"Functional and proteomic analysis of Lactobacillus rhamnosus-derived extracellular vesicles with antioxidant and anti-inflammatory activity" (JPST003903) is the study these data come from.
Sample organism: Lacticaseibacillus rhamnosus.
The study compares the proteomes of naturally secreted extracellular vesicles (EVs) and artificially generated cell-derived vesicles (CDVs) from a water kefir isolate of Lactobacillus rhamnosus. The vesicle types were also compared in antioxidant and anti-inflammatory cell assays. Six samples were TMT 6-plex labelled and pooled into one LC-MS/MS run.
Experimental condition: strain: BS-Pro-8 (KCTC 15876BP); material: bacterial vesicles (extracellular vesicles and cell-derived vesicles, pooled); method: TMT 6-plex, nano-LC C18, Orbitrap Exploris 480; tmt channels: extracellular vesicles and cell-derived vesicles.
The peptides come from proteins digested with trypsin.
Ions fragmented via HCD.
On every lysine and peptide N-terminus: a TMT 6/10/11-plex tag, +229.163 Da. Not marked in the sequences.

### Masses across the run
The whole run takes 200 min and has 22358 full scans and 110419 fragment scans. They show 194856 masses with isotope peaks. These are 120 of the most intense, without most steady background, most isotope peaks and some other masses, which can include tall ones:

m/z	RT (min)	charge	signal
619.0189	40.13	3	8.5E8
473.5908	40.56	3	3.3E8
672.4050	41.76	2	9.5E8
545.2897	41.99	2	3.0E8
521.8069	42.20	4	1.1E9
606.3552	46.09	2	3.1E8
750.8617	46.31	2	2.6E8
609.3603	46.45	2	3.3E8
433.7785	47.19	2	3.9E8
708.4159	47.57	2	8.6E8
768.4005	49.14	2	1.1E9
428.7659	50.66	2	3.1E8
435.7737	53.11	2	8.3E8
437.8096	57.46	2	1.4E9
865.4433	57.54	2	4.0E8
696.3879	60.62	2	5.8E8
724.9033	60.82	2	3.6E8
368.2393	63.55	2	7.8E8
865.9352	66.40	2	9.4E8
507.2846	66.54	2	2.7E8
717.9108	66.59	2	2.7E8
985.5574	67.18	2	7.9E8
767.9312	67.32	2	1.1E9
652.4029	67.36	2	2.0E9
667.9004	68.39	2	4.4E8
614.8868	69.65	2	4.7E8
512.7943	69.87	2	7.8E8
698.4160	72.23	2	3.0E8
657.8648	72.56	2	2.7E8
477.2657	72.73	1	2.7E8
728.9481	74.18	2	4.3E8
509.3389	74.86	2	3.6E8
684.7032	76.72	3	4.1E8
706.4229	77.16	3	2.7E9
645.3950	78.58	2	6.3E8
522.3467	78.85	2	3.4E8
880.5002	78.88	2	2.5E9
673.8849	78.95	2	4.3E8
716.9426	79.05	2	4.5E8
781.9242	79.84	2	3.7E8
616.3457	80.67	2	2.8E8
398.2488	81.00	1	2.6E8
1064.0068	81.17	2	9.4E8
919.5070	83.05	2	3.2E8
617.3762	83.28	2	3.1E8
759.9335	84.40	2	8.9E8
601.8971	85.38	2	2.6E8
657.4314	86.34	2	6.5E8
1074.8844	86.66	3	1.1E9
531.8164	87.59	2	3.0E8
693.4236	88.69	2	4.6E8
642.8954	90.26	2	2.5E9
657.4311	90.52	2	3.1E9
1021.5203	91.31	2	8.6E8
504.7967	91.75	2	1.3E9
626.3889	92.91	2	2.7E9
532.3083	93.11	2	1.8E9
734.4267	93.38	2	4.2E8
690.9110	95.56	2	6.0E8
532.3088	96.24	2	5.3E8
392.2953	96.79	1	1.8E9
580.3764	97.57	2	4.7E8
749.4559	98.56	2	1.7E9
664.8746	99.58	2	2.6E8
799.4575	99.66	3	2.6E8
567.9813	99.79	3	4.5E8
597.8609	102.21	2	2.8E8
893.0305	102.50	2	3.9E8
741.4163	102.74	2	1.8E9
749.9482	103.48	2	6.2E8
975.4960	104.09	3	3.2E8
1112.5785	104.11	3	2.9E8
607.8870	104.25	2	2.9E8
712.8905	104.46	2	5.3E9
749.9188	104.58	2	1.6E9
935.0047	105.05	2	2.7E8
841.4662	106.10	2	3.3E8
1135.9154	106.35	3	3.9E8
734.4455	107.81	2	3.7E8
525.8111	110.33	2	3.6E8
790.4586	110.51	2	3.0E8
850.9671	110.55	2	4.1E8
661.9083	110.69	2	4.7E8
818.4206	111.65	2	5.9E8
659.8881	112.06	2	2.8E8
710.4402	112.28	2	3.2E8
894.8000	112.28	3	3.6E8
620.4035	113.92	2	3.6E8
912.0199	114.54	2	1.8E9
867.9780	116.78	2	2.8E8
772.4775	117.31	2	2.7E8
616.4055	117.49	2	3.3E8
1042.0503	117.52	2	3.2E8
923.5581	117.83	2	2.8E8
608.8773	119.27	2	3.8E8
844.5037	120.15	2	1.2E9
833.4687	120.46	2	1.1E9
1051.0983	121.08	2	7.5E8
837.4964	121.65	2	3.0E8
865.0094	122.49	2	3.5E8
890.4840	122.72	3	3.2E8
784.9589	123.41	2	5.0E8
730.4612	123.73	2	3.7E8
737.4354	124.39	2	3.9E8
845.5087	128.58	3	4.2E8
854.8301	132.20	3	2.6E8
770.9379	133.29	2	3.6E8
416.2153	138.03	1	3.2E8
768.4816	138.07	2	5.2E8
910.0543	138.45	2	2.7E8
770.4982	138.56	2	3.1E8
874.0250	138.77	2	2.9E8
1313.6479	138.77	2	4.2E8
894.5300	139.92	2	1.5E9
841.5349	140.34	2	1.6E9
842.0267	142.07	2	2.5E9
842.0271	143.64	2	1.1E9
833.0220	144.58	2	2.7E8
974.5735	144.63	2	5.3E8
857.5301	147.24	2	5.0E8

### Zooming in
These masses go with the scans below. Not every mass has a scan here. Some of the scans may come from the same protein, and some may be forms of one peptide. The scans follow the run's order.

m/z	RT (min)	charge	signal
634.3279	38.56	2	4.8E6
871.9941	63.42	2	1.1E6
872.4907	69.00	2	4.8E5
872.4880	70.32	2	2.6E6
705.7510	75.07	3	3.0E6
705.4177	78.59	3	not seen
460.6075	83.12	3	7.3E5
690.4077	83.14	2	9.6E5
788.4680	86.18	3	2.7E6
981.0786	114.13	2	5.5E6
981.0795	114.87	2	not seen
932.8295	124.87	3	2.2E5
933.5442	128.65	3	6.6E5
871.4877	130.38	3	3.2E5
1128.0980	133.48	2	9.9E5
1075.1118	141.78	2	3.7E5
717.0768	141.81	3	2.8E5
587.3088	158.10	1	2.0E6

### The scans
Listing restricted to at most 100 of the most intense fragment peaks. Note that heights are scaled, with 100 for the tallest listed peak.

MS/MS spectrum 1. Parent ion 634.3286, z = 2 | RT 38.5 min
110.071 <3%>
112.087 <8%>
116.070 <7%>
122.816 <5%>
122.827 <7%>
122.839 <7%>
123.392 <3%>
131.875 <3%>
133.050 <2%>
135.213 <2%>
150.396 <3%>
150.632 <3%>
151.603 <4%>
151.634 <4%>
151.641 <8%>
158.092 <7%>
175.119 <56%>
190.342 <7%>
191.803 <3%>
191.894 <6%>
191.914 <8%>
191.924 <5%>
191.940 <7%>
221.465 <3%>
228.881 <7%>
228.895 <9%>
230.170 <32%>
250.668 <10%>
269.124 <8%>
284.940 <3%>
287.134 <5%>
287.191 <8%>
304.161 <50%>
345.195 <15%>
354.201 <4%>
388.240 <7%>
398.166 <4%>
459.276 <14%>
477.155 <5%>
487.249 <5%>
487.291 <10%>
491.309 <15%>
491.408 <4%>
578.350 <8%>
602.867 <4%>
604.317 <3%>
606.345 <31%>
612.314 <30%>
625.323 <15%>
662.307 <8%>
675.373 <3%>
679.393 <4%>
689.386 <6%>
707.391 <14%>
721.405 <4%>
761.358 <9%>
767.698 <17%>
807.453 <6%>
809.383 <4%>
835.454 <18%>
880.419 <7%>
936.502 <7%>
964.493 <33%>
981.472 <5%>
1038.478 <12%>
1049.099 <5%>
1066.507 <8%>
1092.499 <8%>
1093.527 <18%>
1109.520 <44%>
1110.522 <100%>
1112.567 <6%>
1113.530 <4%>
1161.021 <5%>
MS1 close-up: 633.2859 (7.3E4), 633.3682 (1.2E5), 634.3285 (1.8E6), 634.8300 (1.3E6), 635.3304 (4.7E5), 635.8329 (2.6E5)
Best hit: GTAFTQEER - almost certain
Source protein: Malolactic enzyme (HWN39_02850, A0A7Y7QE84)
Identified fragments: 175.119 y1 | 304.161 y2 | 662.307 y5 | 809.383 y6 | 880.419 y7 | 981.472 y8 | 287.191 b1 | 388.240 b2 | 459.276 b3 | 606.345 b4 | 707.391 b5 | 835.454 b6 | 964.493 b7 | 1093.527 b8 | 158.092 y1-NH3 | 287.134 y2-NH3 | 689.386 b5-H2O | 578.350 a4 | 679.393 a5 | 807.453 a6 | 936.502 a7 | 625.323 parent-H2O 2+ | 112.087 immonium R-NH3 | 230.170 cleaved tag

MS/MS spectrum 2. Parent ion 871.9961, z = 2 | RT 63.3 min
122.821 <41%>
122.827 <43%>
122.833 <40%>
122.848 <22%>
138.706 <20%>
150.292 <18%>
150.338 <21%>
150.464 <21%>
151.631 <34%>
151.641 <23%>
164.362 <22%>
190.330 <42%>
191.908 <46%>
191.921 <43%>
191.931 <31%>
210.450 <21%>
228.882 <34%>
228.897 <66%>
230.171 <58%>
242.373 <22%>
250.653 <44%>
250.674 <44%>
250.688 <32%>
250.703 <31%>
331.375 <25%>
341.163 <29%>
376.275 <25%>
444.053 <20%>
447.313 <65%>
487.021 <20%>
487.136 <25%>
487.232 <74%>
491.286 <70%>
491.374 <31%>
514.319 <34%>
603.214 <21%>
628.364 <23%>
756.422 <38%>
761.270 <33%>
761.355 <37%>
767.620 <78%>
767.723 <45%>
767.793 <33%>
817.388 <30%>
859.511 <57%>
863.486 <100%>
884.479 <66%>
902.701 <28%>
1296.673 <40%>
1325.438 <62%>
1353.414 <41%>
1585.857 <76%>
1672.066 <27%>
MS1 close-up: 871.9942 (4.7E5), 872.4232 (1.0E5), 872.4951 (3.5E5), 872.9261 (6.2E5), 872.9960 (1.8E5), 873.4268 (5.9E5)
Best hit: NGLNQQPISDAK - almost certain
Source protein: Malolactic enzyme (HWN39_02850, A0A7Y7QE84)
Identified fragments: 376.275 y1 | 447.313 y2 | 859.511 y6 | 514.319 b3 | 628.364 b4 | 756.422 b5 | 884.479 b6 | 1296.673 b10 | 863.486 parent-NH3 2+ | 230.171 cleaved tag

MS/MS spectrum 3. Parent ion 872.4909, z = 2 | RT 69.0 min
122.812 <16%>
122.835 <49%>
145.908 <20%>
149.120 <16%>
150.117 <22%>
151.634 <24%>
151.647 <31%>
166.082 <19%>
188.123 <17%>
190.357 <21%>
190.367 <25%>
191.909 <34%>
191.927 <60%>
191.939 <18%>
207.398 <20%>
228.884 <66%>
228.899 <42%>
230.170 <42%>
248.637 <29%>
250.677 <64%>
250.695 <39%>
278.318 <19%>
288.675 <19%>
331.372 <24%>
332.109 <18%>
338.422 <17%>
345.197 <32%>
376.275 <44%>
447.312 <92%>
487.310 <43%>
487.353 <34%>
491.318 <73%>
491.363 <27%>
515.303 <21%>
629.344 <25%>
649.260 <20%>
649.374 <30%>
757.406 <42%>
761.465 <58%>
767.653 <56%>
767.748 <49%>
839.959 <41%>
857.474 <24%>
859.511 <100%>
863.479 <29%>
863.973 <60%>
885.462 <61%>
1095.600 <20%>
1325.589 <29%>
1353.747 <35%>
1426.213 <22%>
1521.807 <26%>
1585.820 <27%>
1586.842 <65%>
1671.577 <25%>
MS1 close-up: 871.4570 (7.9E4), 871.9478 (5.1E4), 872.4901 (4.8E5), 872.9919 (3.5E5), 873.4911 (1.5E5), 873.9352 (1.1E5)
Against scan 2, this peptide measures about 0.99 Da heavier. The peaks in common include scan 2's y1, y2 and y6. Shifted by that mass: scan 2's b3 to 515.303, b4 to 629.344, b5 to 757.406, b6 to 885.462.
Best hit: N[Deamidated]GLNQQPISDAK - almost certain
Source protein: Malolactic enzyme (HWN39_02850, A0A7Y7QE84)
Identified fragments: 376.275 y1 | 447.312 y2 | 649.374 y4 | 859.511 y6 | 345.197 b1 | 515.303 b3 | 629.344 b4 | 757.406 b5 | 885.462 b6 | 1095.600 b8 | 487.310 a3 | 857.474 a6 | 863.479 parent-H2O 2+ | 863.973 parent-NH3 2+ | 230.170 cleaved tag

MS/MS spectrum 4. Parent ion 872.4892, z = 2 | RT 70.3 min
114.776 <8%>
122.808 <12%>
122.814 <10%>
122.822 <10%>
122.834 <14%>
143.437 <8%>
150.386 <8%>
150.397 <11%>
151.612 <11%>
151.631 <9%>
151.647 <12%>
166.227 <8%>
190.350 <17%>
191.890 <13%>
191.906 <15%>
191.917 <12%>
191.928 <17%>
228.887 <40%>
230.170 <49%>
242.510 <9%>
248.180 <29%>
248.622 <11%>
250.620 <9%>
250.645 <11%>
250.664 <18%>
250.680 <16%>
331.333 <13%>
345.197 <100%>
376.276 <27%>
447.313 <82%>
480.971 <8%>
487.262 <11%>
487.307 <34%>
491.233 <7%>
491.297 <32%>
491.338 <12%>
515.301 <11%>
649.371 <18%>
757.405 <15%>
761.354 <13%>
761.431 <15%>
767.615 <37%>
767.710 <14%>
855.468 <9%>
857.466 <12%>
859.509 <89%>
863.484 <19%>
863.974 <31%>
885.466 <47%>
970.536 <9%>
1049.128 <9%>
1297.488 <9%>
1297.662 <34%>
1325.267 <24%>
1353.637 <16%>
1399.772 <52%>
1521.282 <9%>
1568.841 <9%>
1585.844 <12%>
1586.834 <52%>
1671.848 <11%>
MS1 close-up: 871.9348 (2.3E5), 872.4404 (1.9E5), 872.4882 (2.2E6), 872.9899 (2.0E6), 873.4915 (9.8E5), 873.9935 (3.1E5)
Same precursor as scan 3. Shared peaks include scan 3's b1, b3, b5, b6, y1, y2, y4 and y6.
Best hit: N[Deamidated]GLNQQPISDAK - almost certain
Source protein: Malolactic enzyme (HWN39_02850, A0A7Y7QE84)
Identified fragments: 376.276 y1 | 447.313 y2 | 649.371 y4 | 859.509 y6 | 1399.772 y11 | 345.197 b1 | 515.301 b3 | 757.405 b5 | 885.466 b6 | 1297.662 b10 | 970.536 y7-NH3 | 487.307 a3 | 857.466 a6 | 863.484 parent-H2O 2+ | 863.974 parent-NH3 2+ | 230.170 cleaved tag

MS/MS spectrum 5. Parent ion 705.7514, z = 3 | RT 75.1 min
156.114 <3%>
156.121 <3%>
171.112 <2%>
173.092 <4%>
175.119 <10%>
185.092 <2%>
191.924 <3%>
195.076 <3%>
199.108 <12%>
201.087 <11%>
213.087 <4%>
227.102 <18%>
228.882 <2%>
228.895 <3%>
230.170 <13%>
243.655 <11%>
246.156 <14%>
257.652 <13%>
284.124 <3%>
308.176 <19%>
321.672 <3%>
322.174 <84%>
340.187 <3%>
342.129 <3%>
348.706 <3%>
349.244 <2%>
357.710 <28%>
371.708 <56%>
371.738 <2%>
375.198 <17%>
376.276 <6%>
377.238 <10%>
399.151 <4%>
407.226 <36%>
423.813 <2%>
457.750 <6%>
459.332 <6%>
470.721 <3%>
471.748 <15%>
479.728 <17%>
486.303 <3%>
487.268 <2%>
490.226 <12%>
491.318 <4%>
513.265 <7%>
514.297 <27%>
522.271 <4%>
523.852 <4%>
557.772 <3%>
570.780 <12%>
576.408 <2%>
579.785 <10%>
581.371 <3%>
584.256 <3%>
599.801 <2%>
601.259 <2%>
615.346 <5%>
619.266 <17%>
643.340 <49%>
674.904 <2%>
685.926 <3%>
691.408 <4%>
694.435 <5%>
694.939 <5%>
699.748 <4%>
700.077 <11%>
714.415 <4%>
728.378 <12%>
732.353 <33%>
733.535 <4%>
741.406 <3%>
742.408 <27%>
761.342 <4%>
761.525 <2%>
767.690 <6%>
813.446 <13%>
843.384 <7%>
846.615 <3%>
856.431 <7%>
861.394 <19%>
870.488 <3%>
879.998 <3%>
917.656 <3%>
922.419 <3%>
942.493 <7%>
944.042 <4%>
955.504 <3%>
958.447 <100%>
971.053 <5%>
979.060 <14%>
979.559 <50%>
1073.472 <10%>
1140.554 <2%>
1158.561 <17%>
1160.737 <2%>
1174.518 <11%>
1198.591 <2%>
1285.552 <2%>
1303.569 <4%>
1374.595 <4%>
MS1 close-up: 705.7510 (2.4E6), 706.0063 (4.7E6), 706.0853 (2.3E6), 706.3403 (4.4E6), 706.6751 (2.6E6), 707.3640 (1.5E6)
Best hit: TPQQAAQ[Deamidated]NEALKK - less likely; alternatively TPQQ[Deamidated]AAQNEALKK - less likely; alternatively TPQ[Deamidated]QAAQNEALKK - less likely
These differ only in where the modification sits.
Source protein: Uncharacterized protein (CYJ91_13565, A0AAP8LUW0), if the peptide is right
Identified fragments under the best match: 376.276 y1 | 733.535 y2 | 846.615 y3 | 423.813 y3 2+ | 917.656 y4 | 459.332 y4 2+ | 523.852 y5 2+ | 1160.737 y6 | 955.504 b7 | 1198.591 b9 | 870.488 b12 2+ | 699.748 parent-H2O 3+ | 700.077 parent-NH3 3+ | 230.170 cleaved tag

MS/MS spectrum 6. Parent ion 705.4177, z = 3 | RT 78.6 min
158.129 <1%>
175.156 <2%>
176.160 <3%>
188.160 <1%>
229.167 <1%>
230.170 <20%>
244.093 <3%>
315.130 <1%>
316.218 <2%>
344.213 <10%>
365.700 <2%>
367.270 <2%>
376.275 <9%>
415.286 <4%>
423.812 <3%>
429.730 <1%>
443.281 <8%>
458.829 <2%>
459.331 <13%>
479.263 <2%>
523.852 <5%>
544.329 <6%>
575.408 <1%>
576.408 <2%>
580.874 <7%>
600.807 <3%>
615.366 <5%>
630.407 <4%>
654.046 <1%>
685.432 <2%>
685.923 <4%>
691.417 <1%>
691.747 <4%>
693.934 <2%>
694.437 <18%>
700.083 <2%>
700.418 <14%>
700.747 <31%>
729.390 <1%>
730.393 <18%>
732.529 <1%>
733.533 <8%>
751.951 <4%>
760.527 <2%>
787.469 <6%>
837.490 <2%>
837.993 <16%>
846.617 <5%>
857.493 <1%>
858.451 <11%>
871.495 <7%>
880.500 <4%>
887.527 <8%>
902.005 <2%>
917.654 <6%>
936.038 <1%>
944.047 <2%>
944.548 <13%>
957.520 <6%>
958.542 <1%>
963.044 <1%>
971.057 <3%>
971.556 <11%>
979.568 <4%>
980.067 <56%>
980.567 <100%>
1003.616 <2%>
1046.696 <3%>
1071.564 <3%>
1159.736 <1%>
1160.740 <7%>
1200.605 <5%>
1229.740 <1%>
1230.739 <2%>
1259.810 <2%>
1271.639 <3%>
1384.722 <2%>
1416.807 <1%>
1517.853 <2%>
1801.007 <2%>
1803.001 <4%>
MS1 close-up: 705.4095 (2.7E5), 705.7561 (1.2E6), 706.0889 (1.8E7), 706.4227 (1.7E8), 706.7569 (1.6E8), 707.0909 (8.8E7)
Best hit: TPQQAAQNEALKK - highly likely
Source protein: Uncharacterized protein (CYJ91_13565, A0AAP8LUW0)
Identified fragments: 376.275 y1 | 733.533 y2 | 367.270 y2 2+ | 846.617 y3 | 423.812 y3 2+ | 917.654 y4 | 459.331 y4 2+ | 1046.696 y5 | 523.852 y5 2+ | 1160.740 y6 | 580.874 y6 2+ | 230.170 cleaved tag

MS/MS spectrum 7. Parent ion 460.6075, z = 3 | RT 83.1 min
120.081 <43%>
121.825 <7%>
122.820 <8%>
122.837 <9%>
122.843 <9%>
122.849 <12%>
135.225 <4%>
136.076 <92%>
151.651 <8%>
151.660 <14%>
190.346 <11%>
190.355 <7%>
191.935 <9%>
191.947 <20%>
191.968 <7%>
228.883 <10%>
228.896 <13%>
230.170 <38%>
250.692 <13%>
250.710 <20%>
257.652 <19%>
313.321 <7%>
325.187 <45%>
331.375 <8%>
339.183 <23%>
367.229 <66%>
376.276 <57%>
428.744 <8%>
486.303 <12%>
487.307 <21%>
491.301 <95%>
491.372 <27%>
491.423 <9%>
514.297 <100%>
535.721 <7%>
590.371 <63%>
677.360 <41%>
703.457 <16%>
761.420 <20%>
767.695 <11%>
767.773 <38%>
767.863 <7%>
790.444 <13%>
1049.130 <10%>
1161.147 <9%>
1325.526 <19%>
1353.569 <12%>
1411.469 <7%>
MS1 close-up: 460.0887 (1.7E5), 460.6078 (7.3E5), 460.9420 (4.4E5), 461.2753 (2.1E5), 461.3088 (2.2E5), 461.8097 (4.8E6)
Best hit: HFYLVDK - almost certain
Source protein: Malolactic enzyme (HWN39_02850, A0A7Y7QE84)
Identified fragments: 376.276 y1 | 491.301 y2 | 590.371 y3 | 703.457 y4 | 367.229 b1 | 514.297 b2 | 257.652 b2 2+ | 677.360 b3 | 339.183 b3 2+ | 790.444 b4 | 486.303 a2 | 120.081 immonium F | 136.076 immonium Y | 230.170 cleaved tag

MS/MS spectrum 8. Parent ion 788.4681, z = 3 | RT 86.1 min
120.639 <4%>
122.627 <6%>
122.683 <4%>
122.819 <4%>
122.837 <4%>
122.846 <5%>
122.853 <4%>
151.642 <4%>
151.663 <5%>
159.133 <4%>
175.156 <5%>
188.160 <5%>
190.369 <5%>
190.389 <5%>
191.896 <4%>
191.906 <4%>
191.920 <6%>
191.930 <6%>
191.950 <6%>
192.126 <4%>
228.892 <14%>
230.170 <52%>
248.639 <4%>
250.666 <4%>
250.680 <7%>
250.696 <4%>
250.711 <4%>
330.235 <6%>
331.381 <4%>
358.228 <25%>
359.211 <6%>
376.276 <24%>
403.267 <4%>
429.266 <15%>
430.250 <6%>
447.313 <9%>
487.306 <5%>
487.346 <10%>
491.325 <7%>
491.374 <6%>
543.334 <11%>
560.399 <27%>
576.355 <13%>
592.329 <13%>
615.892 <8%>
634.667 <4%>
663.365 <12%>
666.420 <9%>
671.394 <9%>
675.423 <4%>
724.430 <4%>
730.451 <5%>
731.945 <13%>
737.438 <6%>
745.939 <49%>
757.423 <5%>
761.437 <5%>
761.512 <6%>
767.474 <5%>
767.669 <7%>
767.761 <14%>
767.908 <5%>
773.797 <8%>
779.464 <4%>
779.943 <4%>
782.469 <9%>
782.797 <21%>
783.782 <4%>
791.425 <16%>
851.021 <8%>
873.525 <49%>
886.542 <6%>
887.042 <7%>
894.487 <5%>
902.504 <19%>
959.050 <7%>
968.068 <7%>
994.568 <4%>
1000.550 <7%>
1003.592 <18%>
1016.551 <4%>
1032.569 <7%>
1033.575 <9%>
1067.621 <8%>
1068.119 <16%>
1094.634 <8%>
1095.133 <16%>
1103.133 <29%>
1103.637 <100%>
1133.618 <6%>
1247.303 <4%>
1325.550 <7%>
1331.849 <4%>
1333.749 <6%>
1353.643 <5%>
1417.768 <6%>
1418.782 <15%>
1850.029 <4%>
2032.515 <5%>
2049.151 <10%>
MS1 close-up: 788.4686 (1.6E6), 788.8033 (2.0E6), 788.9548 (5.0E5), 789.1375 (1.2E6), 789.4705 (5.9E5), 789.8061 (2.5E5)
Best hit: QAYAQLQTKPTDLAK - almost certain
Source protein: Malolactic enzyme (HWN39_02850, A0A7Y7QE84)
Identified fragments: 376.276 y1 | 447.313 y2 | 560.399 y3 | 675.423 y4 | 873.525 y6 | 615.892 y7 2+ | 1331.849 y8 | 666.420 y8 2+ | 730.451 y9 2+ | 851.021 y11 2+ | 886.542 y12 2+ | 968.068 y13 2+ | 1003.592 y14 2+ | 358.228 b1 | 429.266 b2 | 592.329 b3 | 663.365 b4 | 791.425 b5 | 1032.569 b7 | 1133.618 b8 | 745.939 b9 2+ | 902.504 b12 2+ | 959.050 b13 2+ | 994.568 b14 2+ | 737.438 b9-NH3 2+ | 330.235 a1 | 782.469 parent-H2O 3+ | 782.797 parent-NH3 3+ | 230.170 cleaved tag | 887.042 y12 2+ isotope
Probably co-isolated: EALQLTDAEK [z=2] - 430.250 b2 | 543.334 b3 | 576.355 y3 | 671.394 b4 | 1000.550 b7 | 1033.575 y7

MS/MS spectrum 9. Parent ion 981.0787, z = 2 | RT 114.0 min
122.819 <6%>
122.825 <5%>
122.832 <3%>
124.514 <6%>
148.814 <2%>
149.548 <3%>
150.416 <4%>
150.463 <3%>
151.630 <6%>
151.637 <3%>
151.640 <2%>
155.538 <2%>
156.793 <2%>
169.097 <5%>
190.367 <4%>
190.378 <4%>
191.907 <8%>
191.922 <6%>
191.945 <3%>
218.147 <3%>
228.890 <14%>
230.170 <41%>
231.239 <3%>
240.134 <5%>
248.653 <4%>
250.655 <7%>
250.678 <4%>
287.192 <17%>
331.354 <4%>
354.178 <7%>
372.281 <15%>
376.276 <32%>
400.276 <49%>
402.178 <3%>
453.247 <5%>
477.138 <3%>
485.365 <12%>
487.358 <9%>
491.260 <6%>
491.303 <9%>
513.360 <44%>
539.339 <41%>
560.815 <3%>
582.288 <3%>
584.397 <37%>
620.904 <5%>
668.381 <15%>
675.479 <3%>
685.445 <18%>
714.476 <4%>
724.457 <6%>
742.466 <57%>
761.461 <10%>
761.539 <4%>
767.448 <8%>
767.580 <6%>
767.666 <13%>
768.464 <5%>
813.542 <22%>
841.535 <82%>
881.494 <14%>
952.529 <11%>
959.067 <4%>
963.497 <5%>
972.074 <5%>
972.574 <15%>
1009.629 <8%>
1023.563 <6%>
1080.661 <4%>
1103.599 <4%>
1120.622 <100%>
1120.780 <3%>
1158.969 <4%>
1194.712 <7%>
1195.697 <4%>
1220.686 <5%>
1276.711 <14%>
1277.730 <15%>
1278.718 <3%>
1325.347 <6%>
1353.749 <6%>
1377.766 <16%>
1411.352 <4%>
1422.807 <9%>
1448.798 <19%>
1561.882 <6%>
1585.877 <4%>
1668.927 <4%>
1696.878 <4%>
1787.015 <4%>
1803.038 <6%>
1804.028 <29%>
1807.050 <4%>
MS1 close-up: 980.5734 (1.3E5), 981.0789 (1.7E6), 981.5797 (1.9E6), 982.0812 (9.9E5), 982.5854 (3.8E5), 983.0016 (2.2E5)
Best hit: GLIATGVPAANVEYK - almost certain
Source protein: Malolactic enzyme (HWN39_02850, A0A7Y7QE84)
Identified fragments: 376.276 y1 | 539.339 y2 | 668.381 y3 | 767.448 y4 | 881.494 y5 | 952.529 y6 | 1023.563 y7 | 1120.622 y8 | 560.815 y8 2+ | 1276.711 y10 | 1377.766 y11 | 1448.798 y12 | 1561.882 y13 | 287.192 b1 | 400.276 b2 | 513.360 b3 | 584.397 b4 | 685.445 b5 | 742.466 b6 | 841.535 b7 | 1009.629 b9 | 1080.661 b10 | 1194.712 b11 | 1422.807 b13 | 1585.877 b14 | 1103.599 y8-NH3 | 724.457 b6-H2O | 372.281 a2 | 485.365 a3 | 714.476 a6 | 813.542 a7 | 972.074 parent-H2O 2+ | 169.097 int. PA | 240.134 int. PAA | 354.178 int. PAAN | 453.247 int. PAANV | 582.288 int. PAANVE | 230.170 cleaved tag

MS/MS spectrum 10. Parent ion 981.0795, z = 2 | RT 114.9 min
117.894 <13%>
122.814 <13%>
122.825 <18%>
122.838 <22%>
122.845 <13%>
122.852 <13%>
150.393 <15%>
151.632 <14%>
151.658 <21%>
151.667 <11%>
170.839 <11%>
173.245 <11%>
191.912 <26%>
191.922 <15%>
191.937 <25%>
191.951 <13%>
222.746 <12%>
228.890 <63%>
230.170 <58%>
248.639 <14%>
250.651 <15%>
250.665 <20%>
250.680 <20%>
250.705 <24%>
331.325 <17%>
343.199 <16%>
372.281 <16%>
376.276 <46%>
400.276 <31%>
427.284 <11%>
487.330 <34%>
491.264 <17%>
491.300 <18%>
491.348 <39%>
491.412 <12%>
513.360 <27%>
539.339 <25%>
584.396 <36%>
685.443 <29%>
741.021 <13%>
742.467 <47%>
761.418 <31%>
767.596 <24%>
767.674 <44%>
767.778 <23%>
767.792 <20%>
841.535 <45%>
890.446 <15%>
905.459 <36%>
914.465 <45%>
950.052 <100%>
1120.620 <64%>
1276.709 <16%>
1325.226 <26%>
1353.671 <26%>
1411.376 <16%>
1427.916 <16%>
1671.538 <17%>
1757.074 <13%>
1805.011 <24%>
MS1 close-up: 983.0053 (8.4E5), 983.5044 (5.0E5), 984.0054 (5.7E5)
Same precursor as scan 9. Recurring here: that scan's b4, b5, b6, b7, y1, y2, y8 and y10.
Best hit: GLIATGVPAANVEYK - almost certain
Source protein: Malolactic enzyme (HWN39_02850, A0A7Y7QE84)
Identified fragments: 376.276 y1 | 539.339 y2 | 1120.620 y8 | 1276.709 y10 | 400.276 b2 | 513.360 b3 | 584.396 b4 | 685.443 b5 | 742.467 b6 | 841.535 b7 | 372.281 a2 | 343.199 int. IATG | 230.170 cleaved tag

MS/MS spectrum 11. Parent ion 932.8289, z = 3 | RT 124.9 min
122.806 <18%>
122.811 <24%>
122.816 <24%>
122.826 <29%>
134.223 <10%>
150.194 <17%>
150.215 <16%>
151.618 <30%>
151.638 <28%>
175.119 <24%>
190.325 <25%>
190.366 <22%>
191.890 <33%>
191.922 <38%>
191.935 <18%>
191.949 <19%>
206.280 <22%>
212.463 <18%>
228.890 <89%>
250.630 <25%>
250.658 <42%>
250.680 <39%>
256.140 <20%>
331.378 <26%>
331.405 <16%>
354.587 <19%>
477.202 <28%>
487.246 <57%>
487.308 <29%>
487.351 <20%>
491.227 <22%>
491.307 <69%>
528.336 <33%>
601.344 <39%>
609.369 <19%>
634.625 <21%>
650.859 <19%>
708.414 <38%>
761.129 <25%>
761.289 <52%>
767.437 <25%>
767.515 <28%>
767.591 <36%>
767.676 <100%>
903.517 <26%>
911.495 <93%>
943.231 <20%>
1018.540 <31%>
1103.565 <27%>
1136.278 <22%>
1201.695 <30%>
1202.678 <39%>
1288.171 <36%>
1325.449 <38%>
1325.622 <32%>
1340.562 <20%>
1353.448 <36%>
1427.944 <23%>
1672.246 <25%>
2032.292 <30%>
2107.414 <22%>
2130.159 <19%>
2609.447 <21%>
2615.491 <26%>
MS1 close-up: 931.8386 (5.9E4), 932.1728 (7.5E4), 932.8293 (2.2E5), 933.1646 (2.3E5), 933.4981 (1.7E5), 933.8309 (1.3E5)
Best hit: QGLLFDDM[Oxidation]TDLTPEQKPFAR - more likely than not
Source protein: Malolactic enzyme (HWN39_02850, A0A7Y7QE84), if the peptide is right
Identified fragments: 175.119 y1 | 1201.695 y8 | 601.344 y8 2+ | 708.414 y10 2+ | 528.336 b3 | 903.517 b6 | 1018.540 b7 | 911.495 parent-CH4SO 3+

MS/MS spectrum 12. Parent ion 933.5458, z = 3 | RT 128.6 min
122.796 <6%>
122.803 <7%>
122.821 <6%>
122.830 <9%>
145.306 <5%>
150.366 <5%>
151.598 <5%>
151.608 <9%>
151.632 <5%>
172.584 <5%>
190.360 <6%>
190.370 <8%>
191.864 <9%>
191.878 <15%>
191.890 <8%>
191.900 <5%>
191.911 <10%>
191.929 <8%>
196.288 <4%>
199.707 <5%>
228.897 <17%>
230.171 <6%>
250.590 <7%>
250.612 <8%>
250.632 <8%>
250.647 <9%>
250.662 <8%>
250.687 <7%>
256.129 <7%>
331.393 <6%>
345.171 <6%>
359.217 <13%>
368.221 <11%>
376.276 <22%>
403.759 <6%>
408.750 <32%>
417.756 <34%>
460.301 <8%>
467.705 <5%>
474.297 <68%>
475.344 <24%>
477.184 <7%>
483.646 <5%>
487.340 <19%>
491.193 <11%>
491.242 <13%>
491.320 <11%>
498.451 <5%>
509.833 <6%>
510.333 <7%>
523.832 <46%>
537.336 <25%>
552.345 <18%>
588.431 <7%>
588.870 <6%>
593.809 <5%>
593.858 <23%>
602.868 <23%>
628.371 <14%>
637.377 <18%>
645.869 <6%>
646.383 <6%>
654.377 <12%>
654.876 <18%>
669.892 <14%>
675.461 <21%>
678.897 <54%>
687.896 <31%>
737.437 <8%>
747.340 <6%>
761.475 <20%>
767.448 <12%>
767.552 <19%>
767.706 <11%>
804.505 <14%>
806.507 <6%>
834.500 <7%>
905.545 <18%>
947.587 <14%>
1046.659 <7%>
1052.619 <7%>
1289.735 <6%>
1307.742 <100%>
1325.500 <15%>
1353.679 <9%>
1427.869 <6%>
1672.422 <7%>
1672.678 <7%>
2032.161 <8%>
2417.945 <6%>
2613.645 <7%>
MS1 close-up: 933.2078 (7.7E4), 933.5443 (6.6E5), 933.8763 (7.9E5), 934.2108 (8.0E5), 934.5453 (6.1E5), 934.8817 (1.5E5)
Best hit: AVHPTVLVGTSTVPGTFTESIVK - almost certain
Source protein: Malolactic enzyme (HWN39_02850, A0A7Y7QE84)
Identified fragments: 376.276 y1 | 475.344 y2 | 588.431 y3 | 675.461 y4 | 804.505 y5 | 905.545 y6 | 1052.619 y7 | 1307.742 y10 | 654.377 y10 2+ | 537.336 b3 | 368.221 b5 2+ | 834.500 b6 | 417.756 b6 2+ | 947.587 b7 | 474.297 b7 2+ | 1046.659 b8 | 523.832 b8 2+ | 552.345 b9 2+ | 602.868 b10 2+ | 646.383 b11 2+ | 1289.735 y10-H2O | 359.217 b5-H2O 2+ | 408.750 b6-H2O 2+ | 593.858 b10-H2O 2+ | 637.377 b11-H2O 2+ | 687.896 b12-H2O 2+ | 737.437 b13-H2O 2+ | 806.507 a6 | 256.129 int. PGT | 230.171 cleaved tag | 654.876 y10 2+ isotope

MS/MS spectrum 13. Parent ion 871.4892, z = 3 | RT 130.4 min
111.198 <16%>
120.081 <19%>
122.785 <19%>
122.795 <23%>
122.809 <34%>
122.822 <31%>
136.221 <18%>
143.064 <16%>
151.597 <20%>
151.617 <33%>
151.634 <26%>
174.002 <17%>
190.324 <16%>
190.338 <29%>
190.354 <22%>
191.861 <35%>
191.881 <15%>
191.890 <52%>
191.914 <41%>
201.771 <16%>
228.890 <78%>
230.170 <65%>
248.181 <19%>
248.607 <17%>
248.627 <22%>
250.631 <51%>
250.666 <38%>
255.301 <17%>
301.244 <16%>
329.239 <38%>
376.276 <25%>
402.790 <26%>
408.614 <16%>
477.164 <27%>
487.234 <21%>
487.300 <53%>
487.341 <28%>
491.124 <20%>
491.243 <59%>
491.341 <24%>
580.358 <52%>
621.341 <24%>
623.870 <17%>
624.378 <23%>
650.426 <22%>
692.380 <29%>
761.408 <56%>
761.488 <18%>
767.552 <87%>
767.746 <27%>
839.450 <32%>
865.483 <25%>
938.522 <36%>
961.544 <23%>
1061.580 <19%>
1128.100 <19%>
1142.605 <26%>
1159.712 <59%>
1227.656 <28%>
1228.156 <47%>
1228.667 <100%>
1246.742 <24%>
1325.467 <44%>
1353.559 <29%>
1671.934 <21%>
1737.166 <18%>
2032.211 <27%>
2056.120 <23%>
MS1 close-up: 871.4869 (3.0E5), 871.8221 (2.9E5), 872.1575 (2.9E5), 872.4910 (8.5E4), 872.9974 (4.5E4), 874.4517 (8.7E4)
Best hit: VYEAFVEEGLSPEEAKK - almost certain
Source protein: Malolactic enzyme (HWN39_02850, A0A7Y7QE84)
Identified fragments: 376.276 y1 | 402.790 y3 2+ | 1159.712 y6 | 580.358 y6 2+ | 1246.742 y7 | 623.870 y7 2+ | 1142.605 y16 2+ | 329.239 b1 | 621.341 b3 | 692.380 b4 | 839.450 b5 | 938.522 b6 | 301.244 a1 | 865.483 parent-H2O 3+ | 120.081 immonium F | 230.170 cleaved tag | 624.378 y7 2+ isotope

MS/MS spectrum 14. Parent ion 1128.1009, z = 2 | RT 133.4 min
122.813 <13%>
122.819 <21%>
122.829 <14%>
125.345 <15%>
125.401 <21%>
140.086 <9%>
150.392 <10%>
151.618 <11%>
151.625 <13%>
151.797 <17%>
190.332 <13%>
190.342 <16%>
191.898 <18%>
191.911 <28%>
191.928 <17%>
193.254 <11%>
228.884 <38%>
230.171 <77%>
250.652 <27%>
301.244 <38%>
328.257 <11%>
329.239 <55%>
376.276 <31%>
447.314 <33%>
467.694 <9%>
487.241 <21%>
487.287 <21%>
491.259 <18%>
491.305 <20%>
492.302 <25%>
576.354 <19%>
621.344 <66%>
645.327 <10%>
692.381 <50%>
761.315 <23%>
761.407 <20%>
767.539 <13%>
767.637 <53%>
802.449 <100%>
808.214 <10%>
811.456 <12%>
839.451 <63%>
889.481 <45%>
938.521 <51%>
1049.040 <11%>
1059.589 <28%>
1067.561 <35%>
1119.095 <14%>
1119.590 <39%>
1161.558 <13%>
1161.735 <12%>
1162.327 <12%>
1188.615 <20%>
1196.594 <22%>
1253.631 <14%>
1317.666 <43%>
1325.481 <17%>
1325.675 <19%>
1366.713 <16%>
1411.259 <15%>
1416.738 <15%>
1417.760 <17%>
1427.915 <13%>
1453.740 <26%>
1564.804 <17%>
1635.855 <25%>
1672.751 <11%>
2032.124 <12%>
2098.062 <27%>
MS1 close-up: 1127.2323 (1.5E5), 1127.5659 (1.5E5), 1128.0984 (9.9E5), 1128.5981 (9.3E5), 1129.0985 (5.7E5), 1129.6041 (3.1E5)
Against scan 13, this peptide measures about 357.26 Da lighter. Recurring here: that scan's b1, b3, b4, b5, b6 and y1. Shifted by that mass: scan 13's y6 to 802.449 (y5 here), y7 to 889.481 (y6 here).
Best hit: VYEAFVEEGLSPEEAK - almost certain
Source protein: Malolactic enzyme (HWN39_02850, A0A7Y7QE84)
Identified fragments: 376.276 y1 | 447.314 y2 | 576.354 y3 | 802.449 y5 | 889.481 y6 | 1059.589 y8 | 1317.666 y10 | 1416.738 y11 | 329.239 b1 | 492.302 b2 | 621.344 b3 | 692.381 b4 | 839.451 b5 | 938.521 b6 | 1067.561 b7 | 1196.594 b8 | 1253.631 b9 | 1366.713 b10 | 1453.740 b11 | 301.244 a1 | 811.456 a5 | 1119.095 parent-H2O 2+ | 1119.590 parent-NH3 2+ | 230.171 cleaved tag

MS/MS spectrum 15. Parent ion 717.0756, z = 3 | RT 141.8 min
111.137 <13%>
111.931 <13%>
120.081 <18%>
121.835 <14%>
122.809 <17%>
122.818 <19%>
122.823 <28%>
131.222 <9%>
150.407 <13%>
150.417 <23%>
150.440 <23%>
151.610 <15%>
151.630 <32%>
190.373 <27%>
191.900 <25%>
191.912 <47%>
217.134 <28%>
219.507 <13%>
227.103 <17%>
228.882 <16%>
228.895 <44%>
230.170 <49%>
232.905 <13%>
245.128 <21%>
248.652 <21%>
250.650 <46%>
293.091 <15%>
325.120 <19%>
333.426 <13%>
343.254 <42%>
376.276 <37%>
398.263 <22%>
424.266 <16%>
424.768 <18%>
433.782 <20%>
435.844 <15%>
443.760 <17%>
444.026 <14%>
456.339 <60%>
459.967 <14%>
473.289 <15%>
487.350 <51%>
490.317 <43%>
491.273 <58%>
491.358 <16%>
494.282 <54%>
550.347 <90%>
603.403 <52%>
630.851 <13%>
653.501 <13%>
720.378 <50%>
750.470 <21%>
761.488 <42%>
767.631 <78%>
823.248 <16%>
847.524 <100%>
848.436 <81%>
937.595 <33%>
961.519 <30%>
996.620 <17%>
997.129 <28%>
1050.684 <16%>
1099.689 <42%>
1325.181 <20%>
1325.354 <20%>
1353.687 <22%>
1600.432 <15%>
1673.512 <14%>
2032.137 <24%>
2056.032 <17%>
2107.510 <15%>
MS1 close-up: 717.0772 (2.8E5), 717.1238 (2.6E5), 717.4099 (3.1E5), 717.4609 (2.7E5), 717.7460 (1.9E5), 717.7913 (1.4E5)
Best hit: YTPEQILNNPFLNK - almost certain
Source protein: Malolactic enzyme (HWN39_02850, A0A7Y7QE84)
Identified fragments: 376.276 y1 | 490.317 y2 | 603.403 y3 | 750.470 y4 | 847.524 y5 | 424.266 y5 2+ | 494.282 b2 | 720.378 b4 | 848.436 b5 | 961.519 b6 | 473.289 y2-NH3 | 120.081 immonium F | 230.170 cleaved tag

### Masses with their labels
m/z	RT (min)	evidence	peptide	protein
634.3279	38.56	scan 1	GTAFTQEER	Malolactic enzyme (A0A7Y7QE84)
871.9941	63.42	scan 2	NGLNQQPISDAK	Malolactic enzyme (A0A7Y7QE84)
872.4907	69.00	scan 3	N[Deamidated]GLNQQPISDAK	Malolactic enzyme (A0A7Y7QE84)
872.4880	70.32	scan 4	N[Deamidated]GLNQQPISDAK	Malolactic enzyme (A0A7Y7QE84)
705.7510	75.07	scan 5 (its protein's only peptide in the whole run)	TPQQAAQ[Deamidated]NEALKK (only a guess)	Uncharacterized protein (A0AAP8LUW0), if the peptide is right (rests on one peptide)
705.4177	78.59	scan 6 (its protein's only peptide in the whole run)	TPQQAAQNEALKK	Uncharacterized protein (A0AAP8LUW0) (rests on one peptide)
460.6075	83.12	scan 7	HFYLVDK	Malolactic enzyme (A0A7Y7QE84)
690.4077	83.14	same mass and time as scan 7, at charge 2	HFYLVDK	Malolactic enzyme (A0A7Y7QE84)
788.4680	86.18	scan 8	QAYAQLQTKPTDLAK	Malolactic enzyme (A0A7Y7QE84)
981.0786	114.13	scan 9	GLIATGVPAANVEYK	Malolactic enzyme (A0A7Y7QE84)
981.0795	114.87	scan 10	GLIATGVPAANVEYK	Malolactic enzyme (A0A7Y7QE84)
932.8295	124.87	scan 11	QGLLFDDM[Oxidation]TDLTPEQKPFAR (uncertain)	Malolactic enzyme (A0A7Y7QE84), if the peptide is right
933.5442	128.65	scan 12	AVHPTVLVGTSTVPGTFTESIVK	Malolactic enzyme (A0A7Y7QE84)
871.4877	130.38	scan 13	VYEAFVEEGLSPEEAKK	Malolactic enzyme (A0A7Y7QE84)
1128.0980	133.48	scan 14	VYEAFVEEGLSPEEAK	Malolactic enzyme (A0A7Y7QE84)
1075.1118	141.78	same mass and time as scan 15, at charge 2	YTPEQILNNPFLNK	Malolactic enzyme (A0A7Y7QE84)
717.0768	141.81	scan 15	YTPEQILNNPFLNK	Malolactic enzyme (A0A7Y7QE84)
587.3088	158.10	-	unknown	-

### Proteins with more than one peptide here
- Scans 1, 2, 3, 4, 7, 8, 9, 10, 12, 13, 14 and 15: 9 peptides of Malolactic enzyme (HWN39_02850, A0A7Y7QE84). These scans cover residues 3-25, 47-61, 304-327, 367-389, 425-439 and 519-530 of its 555 residues. Scan 11 may belong here too.